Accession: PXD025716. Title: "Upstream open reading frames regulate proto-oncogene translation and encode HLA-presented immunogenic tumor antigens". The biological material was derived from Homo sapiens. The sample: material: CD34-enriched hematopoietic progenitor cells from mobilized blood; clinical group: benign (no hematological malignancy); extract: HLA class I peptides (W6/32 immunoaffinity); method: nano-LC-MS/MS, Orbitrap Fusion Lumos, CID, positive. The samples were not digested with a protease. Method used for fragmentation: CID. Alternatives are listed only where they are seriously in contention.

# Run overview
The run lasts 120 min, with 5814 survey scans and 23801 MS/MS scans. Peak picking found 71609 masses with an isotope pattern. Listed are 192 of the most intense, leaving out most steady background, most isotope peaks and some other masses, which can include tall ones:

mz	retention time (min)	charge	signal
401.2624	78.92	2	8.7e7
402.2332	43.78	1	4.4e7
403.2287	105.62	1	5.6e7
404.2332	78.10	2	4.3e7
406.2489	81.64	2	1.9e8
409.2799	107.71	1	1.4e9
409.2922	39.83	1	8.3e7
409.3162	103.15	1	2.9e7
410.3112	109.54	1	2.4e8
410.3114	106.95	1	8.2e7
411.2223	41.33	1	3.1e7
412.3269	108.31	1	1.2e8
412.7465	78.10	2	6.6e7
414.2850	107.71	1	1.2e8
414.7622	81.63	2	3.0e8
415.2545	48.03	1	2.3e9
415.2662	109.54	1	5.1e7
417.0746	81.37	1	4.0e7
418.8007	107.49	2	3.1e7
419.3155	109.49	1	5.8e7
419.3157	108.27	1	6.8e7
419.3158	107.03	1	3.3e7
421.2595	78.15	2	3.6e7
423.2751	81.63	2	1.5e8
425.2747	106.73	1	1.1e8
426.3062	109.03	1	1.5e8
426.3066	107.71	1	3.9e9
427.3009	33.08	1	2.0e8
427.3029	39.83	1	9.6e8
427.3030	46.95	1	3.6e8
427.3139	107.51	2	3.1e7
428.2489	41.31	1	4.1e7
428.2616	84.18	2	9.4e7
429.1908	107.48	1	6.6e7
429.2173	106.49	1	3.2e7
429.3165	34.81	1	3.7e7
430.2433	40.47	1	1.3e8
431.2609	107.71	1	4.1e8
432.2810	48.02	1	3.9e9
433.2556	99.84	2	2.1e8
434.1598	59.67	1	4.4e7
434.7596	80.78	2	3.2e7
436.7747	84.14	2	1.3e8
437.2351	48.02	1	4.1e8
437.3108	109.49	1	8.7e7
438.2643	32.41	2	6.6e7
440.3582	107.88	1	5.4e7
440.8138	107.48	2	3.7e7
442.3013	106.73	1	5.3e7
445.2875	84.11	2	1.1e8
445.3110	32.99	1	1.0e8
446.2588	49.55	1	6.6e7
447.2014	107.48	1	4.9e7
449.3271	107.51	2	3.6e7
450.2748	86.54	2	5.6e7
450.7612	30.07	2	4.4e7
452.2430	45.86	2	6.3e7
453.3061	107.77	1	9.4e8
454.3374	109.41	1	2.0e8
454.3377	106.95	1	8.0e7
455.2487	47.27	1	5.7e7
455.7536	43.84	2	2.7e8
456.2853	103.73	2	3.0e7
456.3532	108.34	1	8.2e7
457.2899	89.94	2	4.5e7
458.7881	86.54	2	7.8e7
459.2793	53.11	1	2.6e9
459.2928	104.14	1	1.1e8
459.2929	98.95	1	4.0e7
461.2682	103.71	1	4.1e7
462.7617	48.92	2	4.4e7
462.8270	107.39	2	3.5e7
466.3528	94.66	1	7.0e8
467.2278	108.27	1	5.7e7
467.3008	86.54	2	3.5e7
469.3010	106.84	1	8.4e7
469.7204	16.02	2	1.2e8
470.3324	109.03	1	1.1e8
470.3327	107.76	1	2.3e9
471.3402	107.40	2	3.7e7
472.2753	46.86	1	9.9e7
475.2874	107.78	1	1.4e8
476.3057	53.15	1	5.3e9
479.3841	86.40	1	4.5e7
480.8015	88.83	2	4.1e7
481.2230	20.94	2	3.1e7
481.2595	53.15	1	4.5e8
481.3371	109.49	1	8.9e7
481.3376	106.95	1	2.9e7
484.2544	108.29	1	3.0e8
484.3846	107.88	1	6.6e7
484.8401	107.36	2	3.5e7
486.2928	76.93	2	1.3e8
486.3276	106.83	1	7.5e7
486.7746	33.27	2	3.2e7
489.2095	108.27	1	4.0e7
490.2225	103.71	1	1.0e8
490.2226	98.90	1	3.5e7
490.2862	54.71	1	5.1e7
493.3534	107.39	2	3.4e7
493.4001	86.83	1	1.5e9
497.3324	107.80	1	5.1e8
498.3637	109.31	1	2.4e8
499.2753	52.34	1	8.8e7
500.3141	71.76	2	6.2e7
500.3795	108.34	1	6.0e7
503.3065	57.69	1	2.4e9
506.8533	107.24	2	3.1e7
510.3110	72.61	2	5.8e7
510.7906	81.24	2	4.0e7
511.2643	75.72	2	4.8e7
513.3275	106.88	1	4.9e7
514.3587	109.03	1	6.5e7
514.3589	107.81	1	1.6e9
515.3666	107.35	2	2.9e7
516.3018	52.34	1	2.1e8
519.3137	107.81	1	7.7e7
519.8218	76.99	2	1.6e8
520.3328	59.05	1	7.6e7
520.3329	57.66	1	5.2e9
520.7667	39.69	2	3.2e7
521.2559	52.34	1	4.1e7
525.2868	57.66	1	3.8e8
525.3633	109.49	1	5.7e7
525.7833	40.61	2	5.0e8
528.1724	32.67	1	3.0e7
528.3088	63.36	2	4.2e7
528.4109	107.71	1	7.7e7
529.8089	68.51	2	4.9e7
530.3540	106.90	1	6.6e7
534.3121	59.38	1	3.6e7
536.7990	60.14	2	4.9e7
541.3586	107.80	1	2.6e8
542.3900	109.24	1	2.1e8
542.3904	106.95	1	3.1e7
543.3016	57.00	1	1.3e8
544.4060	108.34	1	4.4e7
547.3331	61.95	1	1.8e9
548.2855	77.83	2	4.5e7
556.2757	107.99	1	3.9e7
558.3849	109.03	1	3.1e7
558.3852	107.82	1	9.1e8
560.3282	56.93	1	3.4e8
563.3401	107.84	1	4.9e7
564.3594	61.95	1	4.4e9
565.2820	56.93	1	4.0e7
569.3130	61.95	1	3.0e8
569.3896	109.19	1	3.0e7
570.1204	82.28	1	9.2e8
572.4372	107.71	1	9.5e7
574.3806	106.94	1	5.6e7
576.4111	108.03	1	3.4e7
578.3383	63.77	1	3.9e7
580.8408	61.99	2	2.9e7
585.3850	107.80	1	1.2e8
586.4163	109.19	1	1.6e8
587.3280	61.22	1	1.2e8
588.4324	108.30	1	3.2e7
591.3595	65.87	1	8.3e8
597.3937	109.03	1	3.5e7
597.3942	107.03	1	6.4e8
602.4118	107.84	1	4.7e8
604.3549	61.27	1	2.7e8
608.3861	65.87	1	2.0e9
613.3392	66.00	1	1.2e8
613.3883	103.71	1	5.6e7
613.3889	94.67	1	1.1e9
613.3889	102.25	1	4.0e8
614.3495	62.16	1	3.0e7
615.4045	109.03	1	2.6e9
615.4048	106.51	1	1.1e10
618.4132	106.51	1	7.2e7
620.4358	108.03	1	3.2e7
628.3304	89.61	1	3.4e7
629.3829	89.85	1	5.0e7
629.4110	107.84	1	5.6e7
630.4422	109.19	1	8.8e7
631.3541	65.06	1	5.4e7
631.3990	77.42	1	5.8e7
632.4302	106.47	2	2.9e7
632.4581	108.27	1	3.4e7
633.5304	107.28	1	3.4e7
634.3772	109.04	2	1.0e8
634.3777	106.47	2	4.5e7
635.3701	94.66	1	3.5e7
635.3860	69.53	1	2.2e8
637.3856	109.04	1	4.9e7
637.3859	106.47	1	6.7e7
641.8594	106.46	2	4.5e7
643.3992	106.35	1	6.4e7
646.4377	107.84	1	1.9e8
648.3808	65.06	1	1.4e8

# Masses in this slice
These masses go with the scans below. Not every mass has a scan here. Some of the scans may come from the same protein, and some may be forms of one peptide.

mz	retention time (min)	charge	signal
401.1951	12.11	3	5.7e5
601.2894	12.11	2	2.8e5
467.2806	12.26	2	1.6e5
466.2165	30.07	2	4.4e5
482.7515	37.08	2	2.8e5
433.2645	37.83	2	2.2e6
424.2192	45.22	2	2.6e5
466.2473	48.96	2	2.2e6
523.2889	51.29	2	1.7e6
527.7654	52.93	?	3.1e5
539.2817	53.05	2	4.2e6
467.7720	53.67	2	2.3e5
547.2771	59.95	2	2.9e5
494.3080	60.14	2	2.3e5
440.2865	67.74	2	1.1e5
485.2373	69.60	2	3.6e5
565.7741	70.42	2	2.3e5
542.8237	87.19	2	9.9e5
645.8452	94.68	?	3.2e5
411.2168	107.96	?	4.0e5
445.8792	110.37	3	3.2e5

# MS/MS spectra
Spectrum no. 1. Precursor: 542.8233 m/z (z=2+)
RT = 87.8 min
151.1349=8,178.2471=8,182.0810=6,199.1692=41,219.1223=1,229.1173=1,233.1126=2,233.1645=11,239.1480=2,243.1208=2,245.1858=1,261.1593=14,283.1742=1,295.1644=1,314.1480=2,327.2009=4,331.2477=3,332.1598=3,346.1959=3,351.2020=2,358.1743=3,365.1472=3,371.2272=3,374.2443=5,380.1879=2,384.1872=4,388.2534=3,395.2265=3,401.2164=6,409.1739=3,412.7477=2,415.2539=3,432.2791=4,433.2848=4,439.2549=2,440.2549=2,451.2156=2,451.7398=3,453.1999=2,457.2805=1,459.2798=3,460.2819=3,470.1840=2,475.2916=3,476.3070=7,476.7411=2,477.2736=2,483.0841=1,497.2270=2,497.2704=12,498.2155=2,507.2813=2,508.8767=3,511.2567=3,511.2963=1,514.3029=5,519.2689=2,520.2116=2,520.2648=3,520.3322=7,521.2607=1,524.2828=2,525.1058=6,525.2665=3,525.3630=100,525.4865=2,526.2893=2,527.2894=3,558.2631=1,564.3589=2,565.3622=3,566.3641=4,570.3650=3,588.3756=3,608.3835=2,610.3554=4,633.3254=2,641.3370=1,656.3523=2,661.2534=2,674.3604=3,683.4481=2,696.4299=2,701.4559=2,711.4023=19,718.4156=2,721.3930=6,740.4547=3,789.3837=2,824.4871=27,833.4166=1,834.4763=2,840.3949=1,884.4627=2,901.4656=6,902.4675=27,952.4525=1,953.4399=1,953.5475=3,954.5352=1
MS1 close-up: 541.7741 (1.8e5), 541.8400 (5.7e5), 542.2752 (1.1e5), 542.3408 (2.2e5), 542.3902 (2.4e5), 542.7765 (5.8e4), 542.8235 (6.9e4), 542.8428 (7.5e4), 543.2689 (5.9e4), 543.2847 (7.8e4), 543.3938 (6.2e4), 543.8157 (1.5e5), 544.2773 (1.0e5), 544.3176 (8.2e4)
Fragment ions:
384.1872: y3
497.2704: y4
610.3554: y5
711.4023: y6
824.4871: y7
412.7477: y7 2+
261.1593: b2
374.2443: b3
475.2916: b4
588.3756: b5
701.4559: b6
953.5475: b8
477.2736: b8 2+
460.2819: y8-H2O 2+
457.2805: b4-H2O
570.3650: b5-H2O
683.4481: b6-H2O
233.1645: a2
Hits:
  FLITILDHL (99%)
From: Phosphatidylinositol-3,5-bisphosphate 3-phosphatase MTMR2 (MTMR2, Q13614) (or a close relative)

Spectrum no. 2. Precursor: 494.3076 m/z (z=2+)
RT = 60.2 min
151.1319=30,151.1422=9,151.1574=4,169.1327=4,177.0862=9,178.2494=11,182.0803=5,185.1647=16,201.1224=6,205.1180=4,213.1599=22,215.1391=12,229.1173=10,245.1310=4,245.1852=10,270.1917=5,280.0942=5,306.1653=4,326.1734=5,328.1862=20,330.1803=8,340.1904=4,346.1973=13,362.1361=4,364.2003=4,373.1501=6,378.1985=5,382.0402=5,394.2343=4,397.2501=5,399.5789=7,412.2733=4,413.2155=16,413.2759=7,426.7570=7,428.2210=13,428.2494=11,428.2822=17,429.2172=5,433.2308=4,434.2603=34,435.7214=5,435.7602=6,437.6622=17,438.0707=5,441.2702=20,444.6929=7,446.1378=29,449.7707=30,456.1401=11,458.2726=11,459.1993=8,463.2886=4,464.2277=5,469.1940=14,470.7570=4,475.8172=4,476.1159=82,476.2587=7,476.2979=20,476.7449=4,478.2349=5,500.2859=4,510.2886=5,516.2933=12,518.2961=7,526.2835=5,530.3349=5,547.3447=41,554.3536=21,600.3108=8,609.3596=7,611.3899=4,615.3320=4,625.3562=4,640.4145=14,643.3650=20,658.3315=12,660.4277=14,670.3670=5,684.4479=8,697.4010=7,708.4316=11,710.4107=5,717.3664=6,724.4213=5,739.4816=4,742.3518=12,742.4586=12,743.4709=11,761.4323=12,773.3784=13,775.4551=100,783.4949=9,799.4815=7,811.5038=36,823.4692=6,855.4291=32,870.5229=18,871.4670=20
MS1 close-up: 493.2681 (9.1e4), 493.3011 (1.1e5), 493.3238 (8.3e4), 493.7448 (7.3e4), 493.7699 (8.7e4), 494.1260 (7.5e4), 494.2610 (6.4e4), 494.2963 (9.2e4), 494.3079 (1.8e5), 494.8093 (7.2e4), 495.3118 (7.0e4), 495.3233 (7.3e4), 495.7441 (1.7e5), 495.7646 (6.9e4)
Fragment ions:
205.1180: y2
306.1653: y3
434.2603: y4
547.3447: y5
660.4277: y6
775.4551: y7
213.1599: b2
328.1862: b3
441.2702: b4
554.3536: b5
783.4949: b7
870.5229: b8
185.1647: a2
413.2759: a4
Hits:
  VLDLLKTSV (99%)
From: Fanconi anemia group I protein (FANCI, Q9NVI1)

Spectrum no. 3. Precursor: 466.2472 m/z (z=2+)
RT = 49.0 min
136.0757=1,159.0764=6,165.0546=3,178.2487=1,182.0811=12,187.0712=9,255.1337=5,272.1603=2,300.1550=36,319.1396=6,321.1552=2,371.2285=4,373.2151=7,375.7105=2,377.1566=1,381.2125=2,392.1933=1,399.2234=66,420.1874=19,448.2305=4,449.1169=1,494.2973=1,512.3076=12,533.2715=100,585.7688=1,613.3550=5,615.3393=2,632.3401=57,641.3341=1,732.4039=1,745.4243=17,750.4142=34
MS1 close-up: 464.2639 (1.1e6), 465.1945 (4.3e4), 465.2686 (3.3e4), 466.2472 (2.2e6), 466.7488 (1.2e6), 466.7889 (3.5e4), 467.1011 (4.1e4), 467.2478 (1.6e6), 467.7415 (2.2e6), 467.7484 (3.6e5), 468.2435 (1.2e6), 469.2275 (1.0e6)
Fragment ions:
182.0811: y1
319.1396: y2
420.1874: y3
533.2715: y4
632.3401: y5
745.4243: y6
373.2151: y6 2+
187.0712: b2
300.1550: b3
399.2234: b4
512.3076: b5
613.3550: b6
750.4142: b7
375.7105: b7 2+
381.2125: b4-H2O
494.2973: b5-H2O
732.4039: b7-H2O
159.0764: a2
272.1603: a3
371.2285: a4
136.0757: imm(Y)
Hits:
  DALVITHY (99%)
From: Zinc finger protein ZPR1 (ZPR1, O75312)

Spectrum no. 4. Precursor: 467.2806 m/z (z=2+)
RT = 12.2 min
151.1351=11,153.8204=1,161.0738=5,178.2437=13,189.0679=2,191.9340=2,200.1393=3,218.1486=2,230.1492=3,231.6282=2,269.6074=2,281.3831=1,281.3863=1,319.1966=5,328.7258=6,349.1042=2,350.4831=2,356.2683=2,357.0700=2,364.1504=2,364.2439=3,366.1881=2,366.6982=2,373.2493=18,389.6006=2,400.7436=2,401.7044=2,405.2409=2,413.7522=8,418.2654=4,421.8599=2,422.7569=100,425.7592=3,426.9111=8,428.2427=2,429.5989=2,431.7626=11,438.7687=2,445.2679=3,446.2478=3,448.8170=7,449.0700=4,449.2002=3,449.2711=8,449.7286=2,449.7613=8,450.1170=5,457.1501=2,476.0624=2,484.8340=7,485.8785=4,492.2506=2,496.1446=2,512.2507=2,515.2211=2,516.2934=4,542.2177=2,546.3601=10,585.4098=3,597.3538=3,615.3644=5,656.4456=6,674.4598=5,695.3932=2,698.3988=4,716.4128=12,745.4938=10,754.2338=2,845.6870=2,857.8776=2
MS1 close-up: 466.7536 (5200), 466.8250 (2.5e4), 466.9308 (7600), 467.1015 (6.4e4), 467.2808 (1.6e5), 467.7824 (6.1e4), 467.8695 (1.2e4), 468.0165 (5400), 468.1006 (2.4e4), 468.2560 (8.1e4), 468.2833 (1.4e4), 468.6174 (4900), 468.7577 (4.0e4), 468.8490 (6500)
Fragment ions:
218.1486: y2
319.1966: y3
418.2654: y4
546.3601: y5
674.4598: y6
745.4938: y7
373.2493: y7 2+
438.7687: y8 2+
189.0679: b2
516.2934: b5
615.3644: b6
716.4128: b7
422.7569: b8 2+
200.1393: y2-H2O
656.4456: y6-H2O
328.7258: y6-H2O 2+
364.2439: y7-H2O 2+
597.3538: b6-H2O
698.3988: b7-H2O
413.7522: b8-H2O 2+
161.0738: a2
230.1492: internal TK
Hits:
  GMAKKVTKA (99%)
From: Histone H1.10 (H1-10, Q92522)

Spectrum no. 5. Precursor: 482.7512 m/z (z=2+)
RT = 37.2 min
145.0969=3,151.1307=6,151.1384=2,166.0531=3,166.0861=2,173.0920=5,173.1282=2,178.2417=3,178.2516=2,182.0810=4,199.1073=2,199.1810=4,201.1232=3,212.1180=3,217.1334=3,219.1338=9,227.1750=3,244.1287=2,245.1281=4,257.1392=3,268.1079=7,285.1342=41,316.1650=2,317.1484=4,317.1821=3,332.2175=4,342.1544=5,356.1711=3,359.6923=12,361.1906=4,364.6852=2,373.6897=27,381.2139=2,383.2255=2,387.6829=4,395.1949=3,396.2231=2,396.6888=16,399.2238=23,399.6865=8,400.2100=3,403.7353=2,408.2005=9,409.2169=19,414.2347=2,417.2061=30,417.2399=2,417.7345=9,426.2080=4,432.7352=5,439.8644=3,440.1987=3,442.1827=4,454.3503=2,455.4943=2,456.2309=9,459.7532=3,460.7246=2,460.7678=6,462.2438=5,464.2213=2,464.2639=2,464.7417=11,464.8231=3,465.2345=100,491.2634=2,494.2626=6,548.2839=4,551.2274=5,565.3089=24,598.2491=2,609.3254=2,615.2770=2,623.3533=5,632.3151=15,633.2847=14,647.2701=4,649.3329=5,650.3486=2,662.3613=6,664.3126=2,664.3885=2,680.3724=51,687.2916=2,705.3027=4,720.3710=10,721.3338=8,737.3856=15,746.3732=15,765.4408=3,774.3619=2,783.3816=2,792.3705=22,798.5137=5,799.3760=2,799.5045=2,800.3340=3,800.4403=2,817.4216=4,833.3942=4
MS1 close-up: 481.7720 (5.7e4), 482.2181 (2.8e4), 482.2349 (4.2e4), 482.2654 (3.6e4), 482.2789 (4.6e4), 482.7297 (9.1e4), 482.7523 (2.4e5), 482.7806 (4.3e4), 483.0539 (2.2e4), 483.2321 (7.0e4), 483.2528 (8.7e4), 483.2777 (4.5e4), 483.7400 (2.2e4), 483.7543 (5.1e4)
Fragment ions:
491.2634: y4
548.2839: y5
649.3329: y6
720.3710: y7
817.4216: y8
409.2169: y8 2+
245.1281: b2
316.1650: b3
417.2061: b4
705.3027: b7
833.3942: b8
400.2100: y8-H2O 2+
687.2916: b7-H2O
408.2005: b8-H2O 2+
217.1334: a2
Hits:
  FPATGCQKL (98%)
From: Small ribosomal subunit protein eS6 (RPS6, P62753)
Likely co-fragmented peptide: FHGPGHISL (2+), giving y2 219.1338, b2 285.1342, y3 332.2175, b3 342.1544, y6 623.3533, b6 633.2847, y7 680.3724, b7 746.3732

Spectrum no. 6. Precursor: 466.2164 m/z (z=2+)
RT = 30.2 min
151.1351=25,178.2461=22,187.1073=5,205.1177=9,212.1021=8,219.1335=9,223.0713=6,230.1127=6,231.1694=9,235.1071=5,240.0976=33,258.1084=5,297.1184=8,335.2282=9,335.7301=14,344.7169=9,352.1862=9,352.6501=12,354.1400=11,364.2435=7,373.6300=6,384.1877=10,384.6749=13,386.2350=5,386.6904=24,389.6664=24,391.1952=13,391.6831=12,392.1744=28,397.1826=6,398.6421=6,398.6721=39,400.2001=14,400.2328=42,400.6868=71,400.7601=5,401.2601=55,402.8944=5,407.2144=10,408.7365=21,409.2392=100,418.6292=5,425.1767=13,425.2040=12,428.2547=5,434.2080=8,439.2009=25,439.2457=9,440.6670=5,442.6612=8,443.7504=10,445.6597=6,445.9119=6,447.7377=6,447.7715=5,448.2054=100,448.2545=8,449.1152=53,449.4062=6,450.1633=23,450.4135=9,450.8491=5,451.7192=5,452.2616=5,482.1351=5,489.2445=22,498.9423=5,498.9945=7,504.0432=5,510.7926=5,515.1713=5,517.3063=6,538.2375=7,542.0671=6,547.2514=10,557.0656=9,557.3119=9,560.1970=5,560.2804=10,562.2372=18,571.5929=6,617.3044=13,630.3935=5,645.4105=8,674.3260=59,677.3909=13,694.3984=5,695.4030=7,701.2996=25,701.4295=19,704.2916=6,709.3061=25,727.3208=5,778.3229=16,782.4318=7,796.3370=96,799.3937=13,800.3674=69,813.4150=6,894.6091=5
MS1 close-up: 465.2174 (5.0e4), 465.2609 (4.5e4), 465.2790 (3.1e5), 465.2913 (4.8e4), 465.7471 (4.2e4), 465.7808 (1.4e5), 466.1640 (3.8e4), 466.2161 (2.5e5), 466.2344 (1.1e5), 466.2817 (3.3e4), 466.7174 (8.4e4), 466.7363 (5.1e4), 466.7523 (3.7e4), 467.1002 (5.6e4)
Fragment ions:
205.1177: y2
352.1862: y3
489.2445: y4
560.2804: y5
617.3044: y6
674.3260: y7
258.1084: b2
727.3208: b7
187.1073: y2-H2O
240.0976: b2-H2O
297.1184: b3-H2O
354.1400: b4-H2O
425.1767: b5-H2O
562.2372: b6-H2O
709.3061: b7-H2O
796.3370: b8-H2O
398.6721: b8-H2O 2+
230.1127: a2
Hits:
  EQGGAHFSV (99%)
From: X-ray repair cross-complementing protein 5 (XRCC5, P13010)

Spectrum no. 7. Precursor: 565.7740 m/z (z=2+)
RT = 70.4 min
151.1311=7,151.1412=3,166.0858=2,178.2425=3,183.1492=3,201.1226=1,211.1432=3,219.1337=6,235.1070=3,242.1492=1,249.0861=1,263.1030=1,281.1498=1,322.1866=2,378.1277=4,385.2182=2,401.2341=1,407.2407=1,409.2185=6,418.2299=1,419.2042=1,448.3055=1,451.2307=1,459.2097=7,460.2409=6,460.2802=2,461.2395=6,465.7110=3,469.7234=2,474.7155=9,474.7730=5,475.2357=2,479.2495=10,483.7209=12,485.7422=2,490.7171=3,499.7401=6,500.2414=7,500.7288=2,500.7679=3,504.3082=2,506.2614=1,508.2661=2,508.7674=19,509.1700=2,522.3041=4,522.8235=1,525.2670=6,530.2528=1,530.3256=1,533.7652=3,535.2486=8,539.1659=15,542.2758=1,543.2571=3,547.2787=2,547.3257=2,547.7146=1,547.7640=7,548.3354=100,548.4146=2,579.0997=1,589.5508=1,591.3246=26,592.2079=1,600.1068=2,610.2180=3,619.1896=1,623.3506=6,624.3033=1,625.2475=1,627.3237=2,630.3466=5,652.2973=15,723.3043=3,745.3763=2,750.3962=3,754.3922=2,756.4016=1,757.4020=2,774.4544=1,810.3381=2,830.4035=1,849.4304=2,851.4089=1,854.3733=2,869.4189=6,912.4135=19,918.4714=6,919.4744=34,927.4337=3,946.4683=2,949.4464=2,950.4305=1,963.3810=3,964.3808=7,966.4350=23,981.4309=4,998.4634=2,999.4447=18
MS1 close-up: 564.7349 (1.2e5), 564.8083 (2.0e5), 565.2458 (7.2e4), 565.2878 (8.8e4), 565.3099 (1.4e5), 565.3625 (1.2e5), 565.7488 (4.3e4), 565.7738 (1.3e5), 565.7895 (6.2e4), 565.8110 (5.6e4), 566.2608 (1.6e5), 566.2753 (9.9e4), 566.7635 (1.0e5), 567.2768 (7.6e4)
Fragment ions:
219.1337: y2
479.2495: y4
652.2973: b5
912.4135: b7
999.4447: b8
201.1226: y2-H2O
461.2395: y4-H2O
624.3033: y5-H2O
981.4309: b8-H2O
Hits:
  YPVEYPYSL (85%)
From: Transcription factor NF-E2 45 kDa subunit (NFE2, Q16621)
Likely co-fragmented peptide: DFDMTLSRF (2+), giving y1 166.0858, b2 263.1030, y2 322.1866, b3 378.1277, y3 409.2185, b4 509.1700, y4 522.3041, b5 610.2180, y5 623.3506, b6 723.3043, y6 754.3922, b7 810.3381, y7 869.4189, b8 966.4350

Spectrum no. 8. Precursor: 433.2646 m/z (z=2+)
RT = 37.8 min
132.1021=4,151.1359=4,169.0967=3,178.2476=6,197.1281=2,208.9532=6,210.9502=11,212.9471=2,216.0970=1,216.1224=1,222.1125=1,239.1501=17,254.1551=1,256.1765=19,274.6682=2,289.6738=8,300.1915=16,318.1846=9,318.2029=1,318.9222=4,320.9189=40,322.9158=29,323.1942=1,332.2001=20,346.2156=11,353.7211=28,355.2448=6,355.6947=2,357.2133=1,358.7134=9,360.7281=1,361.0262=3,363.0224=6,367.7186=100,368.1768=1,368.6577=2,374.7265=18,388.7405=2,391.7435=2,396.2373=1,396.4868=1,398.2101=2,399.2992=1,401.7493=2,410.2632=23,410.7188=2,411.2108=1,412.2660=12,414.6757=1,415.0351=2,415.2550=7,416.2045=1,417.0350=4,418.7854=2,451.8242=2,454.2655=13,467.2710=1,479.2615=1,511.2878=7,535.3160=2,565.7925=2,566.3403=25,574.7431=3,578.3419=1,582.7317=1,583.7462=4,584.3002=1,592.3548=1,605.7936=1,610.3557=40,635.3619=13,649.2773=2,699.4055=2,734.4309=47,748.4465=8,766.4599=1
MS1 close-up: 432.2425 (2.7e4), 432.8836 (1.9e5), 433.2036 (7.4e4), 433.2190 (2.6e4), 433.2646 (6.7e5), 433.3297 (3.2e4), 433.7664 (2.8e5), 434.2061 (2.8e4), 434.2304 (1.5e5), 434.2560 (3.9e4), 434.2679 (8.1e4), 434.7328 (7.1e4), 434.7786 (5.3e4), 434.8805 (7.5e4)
Fragment ions:
132.1021: y1
300.1915: y3
357.2133: y4
454.2655: y5
511.2878: y6
610.3557: y7
766.4599: y8
256.1765: b2
355.2448: b3
412.2660: b4
566.3403: b6
332.2001: b7 2+
734.4309: b8
367.7186: b8 2+
239.1501: b2-NH3
274.6682: b6-H2O 2+
323.1942: b7-H2O 2+
358.7134: b8-H2O 2+
169.0967: internal PA
Hits:
  VRVGPGPAL (99%)
From: Phosphoribosylformylglycinamidine synthase (PFAS, O15067)

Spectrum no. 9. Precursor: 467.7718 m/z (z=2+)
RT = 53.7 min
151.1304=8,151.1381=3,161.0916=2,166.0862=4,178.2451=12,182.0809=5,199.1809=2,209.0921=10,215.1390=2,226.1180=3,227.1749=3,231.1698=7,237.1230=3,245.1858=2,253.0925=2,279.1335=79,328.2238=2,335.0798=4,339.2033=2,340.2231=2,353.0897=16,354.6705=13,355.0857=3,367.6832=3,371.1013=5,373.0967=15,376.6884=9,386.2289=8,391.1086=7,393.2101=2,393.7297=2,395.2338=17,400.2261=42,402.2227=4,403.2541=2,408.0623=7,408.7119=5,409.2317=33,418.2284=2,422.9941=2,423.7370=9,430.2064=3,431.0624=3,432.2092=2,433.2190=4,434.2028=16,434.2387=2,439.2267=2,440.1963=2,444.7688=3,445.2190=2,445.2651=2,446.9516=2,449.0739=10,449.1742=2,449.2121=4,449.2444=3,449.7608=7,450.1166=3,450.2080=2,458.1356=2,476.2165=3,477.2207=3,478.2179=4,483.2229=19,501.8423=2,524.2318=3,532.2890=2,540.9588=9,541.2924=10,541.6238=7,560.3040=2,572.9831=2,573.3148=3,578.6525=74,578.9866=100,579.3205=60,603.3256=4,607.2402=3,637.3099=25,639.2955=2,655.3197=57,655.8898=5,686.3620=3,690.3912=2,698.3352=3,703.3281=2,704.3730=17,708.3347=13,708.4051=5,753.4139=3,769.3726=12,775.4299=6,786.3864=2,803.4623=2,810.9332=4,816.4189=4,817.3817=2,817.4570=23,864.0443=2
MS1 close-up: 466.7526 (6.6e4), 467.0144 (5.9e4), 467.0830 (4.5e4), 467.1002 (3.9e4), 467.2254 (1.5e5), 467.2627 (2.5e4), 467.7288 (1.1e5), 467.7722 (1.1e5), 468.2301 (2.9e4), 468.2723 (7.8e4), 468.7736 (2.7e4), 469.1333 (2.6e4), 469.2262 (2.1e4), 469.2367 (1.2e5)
Fragment ions:
231.1698: y2
403.2541: y4
532.2890: b4
603.3256: b5
704.3730: b6
817.4570: b7
409.2317: b7 2+
686.3620: b6-H2O
400.2261: b7-H2O 2+
Hits:
  FRDIATIV (40%)
From: Ribosome maturation protein SBDS (SBDS, Q9Y3A5), if the peptide is right

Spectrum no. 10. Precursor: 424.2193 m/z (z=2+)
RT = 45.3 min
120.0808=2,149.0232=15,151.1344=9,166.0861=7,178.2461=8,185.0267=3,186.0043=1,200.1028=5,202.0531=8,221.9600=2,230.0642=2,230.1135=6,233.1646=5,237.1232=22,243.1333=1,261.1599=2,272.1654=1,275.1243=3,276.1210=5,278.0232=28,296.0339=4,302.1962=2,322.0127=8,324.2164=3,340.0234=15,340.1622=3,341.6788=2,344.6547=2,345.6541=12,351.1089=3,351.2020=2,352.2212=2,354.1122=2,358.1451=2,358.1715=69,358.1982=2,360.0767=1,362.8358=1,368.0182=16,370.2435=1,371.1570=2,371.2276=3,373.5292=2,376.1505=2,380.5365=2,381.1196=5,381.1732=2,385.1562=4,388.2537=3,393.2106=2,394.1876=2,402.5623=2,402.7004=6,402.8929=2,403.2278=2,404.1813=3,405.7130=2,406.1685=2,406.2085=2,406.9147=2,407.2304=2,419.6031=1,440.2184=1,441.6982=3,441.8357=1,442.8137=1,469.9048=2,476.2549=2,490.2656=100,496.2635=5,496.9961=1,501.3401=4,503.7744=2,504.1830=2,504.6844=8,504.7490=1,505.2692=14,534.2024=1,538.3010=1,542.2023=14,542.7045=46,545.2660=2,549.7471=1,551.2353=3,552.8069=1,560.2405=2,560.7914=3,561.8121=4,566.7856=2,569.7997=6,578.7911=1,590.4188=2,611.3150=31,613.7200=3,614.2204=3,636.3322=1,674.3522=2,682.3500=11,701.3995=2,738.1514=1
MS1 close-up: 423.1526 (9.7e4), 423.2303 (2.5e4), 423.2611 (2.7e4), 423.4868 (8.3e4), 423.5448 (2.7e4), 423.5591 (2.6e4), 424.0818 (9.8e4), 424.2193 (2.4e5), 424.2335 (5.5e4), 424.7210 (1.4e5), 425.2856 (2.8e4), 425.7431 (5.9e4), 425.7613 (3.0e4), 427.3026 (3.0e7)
Fragment ions:
166.0861: y1
237.1232: y2
393.2106: y4
490.2656: y5
230.1135: b3
358.1715: b4
611.3150: b7
682.3500: b8
340.1622: b4-H2O
200.1028: internal AQ
120.0808: imm(F)
Hits:
  SAAQPGVAF (99%)
From: Leucine-rich repeat protein SHOC-2 (SHOC2, Q9UQ13)

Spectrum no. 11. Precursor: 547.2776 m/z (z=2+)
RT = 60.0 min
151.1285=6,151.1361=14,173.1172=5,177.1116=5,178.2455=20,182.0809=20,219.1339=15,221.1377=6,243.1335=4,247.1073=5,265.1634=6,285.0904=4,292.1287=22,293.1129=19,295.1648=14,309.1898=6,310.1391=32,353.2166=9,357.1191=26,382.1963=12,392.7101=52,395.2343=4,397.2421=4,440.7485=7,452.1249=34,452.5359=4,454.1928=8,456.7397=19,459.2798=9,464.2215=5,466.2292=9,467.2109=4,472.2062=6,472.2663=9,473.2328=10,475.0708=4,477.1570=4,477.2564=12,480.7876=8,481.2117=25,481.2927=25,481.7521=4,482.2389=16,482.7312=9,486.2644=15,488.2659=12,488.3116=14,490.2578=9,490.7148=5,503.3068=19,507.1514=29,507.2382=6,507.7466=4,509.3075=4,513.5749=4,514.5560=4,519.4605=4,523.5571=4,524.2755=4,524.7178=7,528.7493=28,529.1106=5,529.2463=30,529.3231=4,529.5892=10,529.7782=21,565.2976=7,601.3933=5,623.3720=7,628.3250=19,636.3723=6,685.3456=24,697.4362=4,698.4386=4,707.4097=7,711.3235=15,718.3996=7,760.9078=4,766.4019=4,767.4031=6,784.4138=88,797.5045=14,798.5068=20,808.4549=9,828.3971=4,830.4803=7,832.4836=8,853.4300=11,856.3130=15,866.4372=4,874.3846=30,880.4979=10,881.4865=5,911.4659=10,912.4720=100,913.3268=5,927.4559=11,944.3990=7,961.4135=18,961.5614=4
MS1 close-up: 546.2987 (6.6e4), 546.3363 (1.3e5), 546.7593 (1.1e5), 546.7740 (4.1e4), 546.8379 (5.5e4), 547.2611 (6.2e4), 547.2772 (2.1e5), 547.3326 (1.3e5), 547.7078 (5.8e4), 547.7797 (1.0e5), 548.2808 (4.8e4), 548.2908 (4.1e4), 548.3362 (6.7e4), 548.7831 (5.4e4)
Fragment ions:
182.0809: y1
310.1391: y2
466.2292: y4
565.2976: y5
628.3250: b5
685.3456: b6
784.4138: b7
392.7101: b7 2+
912.4720: b8
456.7397: b8 2+
292.1287: y2-H2O
293.1129: y2-NH3
766.4019: b7-H2O
Hits:
  HPFFVGVQY (99%)
From: CTP synthase 1 (CTPS1, P17812)

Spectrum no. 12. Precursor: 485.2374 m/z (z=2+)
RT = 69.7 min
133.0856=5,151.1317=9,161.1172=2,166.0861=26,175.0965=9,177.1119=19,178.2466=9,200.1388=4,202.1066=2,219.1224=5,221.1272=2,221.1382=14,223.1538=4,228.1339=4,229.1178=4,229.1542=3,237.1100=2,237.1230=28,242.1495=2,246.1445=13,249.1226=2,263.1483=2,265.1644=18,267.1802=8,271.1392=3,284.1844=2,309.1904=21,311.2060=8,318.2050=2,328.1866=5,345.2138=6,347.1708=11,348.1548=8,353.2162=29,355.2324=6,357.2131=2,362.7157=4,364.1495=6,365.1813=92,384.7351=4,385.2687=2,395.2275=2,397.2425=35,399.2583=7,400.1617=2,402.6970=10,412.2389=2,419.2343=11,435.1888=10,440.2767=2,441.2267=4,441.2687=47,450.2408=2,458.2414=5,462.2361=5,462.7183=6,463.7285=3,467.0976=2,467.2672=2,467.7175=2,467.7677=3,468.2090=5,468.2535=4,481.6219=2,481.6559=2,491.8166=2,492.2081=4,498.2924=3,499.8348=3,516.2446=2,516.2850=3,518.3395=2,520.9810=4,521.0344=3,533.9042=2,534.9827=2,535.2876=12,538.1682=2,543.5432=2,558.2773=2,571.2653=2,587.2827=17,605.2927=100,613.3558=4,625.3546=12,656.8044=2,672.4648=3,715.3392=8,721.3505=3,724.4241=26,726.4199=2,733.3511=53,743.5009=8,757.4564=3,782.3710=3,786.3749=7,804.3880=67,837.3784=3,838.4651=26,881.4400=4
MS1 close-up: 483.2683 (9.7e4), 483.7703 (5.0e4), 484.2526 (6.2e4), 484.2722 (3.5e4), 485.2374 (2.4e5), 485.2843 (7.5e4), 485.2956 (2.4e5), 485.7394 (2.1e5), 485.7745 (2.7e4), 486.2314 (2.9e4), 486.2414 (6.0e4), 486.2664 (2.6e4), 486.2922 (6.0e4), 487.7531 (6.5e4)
Fragment ions:
166.0861: y1
237.1230: y2
365.1813: y3
535.2876: y5
721.3505: y7
249.1226: b2
364.1495: b3
435.1888: b4
492.2081: b5
605.2927: b6
733.3511: b7
804.3880: b8
347.1708: y3-H2O
348.1548: y3-NH3
587.2827: b6-H2O
715.3392: b7-H2O
786.3749: b8-H2O
221.1272: a2
242.1495: internal LQ
Hits:
  TFDAGLQAF (99%)
From: Spectrin alpha chain, non-erythrocytic 1 (SPTAN1, Q13813)

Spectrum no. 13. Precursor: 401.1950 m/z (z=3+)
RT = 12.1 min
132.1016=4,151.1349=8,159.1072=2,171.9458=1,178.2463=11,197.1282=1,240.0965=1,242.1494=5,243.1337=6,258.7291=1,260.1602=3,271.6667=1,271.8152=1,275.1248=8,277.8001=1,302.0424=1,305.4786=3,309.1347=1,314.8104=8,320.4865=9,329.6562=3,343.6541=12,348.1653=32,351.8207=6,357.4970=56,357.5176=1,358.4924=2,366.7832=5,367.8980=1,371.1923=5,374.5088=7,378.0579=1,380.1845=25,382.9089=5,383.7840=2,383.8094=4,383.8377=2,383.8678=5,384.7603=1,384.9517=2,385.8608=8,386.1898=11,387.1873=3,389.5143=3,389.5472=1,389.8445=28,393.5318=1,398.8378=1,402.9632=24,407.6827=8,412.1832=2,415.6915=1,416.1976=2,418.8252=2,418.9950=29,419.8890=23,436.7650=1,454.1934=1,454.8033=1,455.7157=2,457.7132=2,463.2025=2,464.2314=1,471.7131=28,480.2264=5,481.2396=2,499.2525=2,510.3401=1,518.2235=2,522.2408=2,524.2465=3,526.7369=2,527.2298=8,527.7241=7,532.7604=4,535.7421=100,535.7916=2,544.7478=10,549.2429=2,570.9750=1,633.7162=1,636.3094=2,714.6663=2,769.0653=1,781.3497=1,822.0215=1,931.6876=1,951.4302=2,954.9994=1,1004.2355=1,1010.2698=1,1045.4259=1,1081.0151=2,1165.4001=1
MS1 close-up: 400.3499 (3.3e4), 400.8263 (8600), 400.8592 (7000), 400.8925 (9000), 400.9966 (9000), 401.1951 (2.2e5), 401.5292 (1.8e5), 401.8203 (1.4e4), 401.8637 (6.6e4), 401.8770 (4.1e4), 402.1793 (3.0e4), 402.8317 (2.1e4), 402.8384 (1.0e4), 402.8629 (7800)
Fragment ions:
132.1016: y1
260.1602: y2
464.2314: y7 2+
532.7604: y8 2+
275.1248: b2
412.1832: b3
549.2429: b4
343.6541: b5 2+
407.6827: b6 2+
471.7131: b7 2+
535.7421: b8 2+
242.1494: y2-H2O
243.1337: y2-NH3
371.1923: y3-NH3
499.2525: y4-NH3
636.3094: y5-NH3
387.1873: y6-NH3 2+
455.7157: y7-NH3 2+
524.2465: y8-NH3 2+
463.2025: b7-NH3 2+
526.7369: b8-H2O 2+
527.2298: b8-NH3 2+
522.2408: internal HQQQ
Hits:
  HHHHHQQQL (99%)
From: Poly [ADP-ribose] polymerase tankyrase-1 (TNKS, O95271)

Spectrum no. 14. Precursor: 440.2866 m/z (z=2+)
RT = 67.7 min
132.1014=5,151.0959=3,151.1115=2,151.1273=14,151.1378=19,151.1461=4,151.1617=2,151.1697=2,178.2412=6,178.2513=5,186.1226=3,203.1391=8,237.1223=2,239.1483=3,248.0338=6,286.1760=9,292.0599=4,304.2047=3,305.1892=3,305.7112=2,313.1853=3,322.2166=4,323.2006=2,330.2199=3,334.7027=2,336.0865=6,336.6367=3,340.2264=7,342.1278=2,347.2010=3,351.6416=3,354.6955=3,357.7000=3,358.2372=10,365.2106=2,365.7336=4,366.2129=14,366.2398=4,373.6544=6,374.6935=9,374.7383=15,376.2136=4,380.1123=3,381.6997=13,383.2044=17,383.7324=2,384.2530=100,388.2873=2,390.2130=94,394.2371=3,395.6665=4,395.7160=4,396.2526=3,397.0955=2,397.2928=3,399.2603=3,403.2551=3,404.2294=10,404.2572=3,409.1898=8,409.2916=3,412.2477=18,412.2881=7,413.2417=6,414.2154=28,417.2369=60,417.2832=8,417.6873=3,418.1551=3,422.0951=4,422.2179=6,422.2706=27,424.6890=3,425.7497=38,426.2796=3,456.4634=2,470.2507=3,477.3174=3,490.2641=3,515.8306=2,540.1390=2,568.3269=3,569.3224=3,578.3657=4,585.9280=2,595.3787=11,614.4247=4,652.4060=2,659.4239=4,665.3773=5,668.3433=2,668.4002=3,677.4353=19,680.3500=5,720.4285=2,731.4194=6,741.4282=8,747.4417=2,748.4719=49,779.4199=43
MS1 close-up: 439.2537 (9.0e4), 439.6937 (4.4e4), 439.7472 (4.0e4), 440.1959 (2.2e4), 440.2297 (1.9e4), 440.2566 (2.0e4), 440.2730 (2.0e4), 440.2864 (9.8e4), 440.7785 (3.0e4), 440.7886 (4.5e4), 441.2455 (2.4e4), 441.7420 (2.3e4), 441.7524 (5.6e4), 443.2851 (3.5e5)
Fragment ions:
132.1014: y1
203.1391: y2
403.2551: y4
477.3174: b4
578.3657: b5
677.4353: b6
748.4719: b7
374.7383: b7 2+
659.4239: b6-H2O
365.7336: b7-H2O 2+
Hits:
  LHLLTVAL (80%)
From: Golgi-specific brefeldin A-resistance guanine nucleotide exchange factor 1 (GBF1, Q92538), if the peptide is right

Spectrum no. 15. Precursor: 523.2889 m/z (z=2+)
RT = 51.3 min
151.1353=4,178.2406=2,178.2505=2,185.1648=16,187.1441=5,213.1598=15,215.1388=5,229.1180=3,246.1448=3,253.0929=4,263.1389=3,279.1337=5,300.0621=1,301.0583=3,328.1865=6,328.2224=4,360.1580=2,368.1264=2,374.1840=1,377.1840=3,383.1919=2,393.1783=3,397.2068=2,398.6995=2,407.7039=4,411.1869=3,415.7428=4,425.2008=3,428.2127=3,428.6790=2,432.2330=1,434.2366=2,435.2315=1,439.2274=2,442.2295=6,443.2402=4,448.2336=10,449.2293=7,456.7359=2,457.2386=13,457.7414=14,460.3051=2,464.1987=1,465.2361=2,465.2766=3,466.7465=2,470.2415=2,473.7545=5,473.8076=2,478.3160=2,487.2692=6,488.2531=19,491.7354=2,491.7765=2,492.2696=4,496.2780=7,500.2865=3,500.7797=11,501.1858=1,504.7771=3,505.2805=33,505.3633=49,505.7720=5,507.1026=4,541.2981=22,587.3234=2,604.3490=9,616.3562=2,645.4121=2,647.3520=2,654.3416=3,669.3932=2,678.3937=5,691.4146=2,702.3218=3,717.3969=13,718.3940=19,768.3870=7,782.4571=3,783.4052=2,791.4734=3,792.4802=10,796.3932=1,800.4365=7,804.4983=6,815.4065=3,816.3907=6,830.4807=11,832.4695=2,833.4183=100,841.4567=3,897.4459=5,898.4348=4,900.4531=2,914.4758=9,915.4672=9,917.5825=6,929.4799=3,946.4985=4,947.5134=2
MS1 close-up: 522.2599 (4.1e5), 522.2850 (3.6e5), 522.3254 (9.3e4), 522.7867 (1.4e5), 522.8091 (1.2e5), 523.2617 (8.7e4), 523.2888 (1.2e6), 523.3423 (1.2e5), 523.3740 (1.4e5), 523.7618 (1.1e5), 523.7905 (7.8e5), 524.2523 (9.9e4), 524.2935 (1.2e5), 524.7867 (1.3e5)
Fragment ions:
246.1448: y2
377.1840: y3
505.2805: y4
604.3490: y5
718.3940: y6
833.4183: y7
946.4985: y8
473.7545: y8 2+
213.1598: b2
328.1865: b3
442.2295: b4
541.2981: b5
669.3932: b6
800.4365: b7
914.4758: b8
457.7414: b8 2+
229.1180: y2-NH3
360.1580: y3-NH3
487.2692: y4-H2O
488.2531: y4-NH3
587.3234: y5-NH3
815.4065: y7-H2O
816.3907: y7-NH3
929.4799: y8-NH3
425.2008: b4-NH3
783.4052: b7-NH3
897.4459: b8-NH3
449.2293: b8-NH3 2+
185.1648: a2
374.1840: internal KMN
457.2386: internal DNVK
Hits:
  VLDNVKMNL (99%)
From: HEAT repeat-containing protein 3 (HEATR3, Q7Z4Q2)

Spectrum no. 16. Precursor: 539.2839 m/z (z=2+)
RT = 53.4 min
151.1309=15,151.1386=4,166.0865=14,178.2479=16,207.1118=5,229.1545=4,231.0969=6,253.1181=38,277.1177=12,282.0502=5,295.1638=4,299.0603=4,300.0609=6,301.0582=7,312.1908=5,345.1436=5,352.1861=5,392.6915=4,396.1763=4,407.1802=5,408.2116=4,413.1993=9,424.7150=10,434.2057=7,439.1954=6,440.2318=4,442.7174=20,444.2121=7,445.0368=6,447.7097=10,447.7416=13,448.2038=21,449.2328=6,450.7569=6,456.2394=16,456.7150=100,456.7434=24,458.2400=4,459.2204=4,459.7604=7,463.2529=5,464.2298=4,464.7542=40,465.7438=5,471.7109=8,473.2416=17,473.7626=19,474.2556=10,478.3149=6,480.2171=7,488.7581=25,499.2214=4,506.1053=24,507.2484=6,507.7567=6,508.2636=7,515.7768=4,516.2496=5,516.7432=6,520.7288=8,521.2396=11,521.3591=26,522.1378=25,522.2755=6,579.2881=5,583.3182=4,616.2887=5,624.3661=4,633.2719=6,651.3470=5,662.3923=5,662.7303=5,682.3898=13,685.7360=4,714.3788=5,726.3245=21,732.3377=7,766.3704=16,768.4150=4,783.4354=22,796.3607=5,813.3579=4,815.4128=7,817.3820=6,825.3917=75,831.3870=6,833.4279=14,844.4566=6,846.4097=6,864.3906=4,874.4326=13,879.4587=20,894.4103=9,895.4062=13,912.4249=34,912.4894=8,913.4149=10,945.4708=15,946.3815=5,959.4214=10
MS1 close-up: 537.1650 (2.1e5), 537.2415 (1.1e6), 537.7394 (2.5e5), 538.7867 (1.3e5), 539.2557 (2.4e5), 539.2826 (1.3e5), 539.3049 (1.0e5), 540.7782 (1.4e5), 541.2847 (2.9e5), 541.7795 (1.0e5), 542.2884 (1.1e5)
Fragment ions:
166.0865: y1
396.1763: y3
651.3470: y5
766.3704: y6
879.4587: y7
440.2318: y7 2+
488.7581: y8 2+
312.1908: b3
583.3182: b5
682.3898: b6
783.4354: b7
912.4894: b8
456.7434: b8 2+
277.1177: y2-H2O
447.7416: b8-H2O 2+
Hits:
  TPLDRVTEF (99%)
From: CGG triplet repeat-binding protein 1 (CGGBP1, Q9UFW8)
Likely co-fragmented peptide: NVHDIM[Oxidation]VSF (2+), giving y2 253.1181, y3 352.1861, y4 499.2214, b5 579.2881, b6 726.3245, b7 825.3917, y7 864.3906, b8 912.4249

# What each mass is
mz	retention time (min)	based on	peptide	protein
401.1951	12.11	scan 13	HHHHHQQQL	TNKS
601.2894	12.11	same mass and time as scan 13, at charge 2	HHHHHQQQL	TNKS
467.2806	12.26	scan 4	GMAKKVTKA	H1-10
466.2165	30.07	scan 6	EQGGAHFSV	XRCC5
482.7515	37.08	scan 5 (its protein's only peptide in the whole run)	FPATGCQKL	RPS6 (rests on one peptide)
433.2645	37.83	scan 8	VRVGPGPAL	PFAS
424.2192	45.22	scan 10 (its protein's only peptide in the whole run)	SAAQPGVAF	SHOC2 (rests on one peptide)
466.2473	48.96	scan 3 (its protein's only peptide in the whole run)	DALVITHY	ZPR1 (rests on one peptide)
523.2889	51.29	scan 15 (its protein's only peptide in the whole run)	VLDNVKMNL	HEATR3 (rests on one peptide)
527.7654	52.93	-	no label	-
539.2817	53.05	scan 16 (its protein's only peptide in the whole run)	TPLDRVTEF	CGGBP1 (rests on one peptide)
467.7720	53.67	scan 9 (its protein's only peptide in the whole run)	FRDIATIV (only a guess)	SBDS, if the peptide is right (rests on one peptide)
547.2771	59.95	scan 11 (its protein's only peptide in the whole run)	HPFFVGVQY	CTPS1 (rests on one peptide)
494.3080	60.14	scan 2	VLDLLKTSV	FANCI
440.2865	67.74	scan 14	LHLLTVAL (uncertain)	GBF1, if the peptide is right
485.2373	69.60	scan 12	TFDAGLQAF	SPTAN1
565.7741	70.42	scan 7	YPVEYPYSL	NFE2
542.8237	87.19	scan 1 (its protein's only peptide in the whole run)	FLITILDHL	MTMR2 (or a close relative) (rests on one peptide)
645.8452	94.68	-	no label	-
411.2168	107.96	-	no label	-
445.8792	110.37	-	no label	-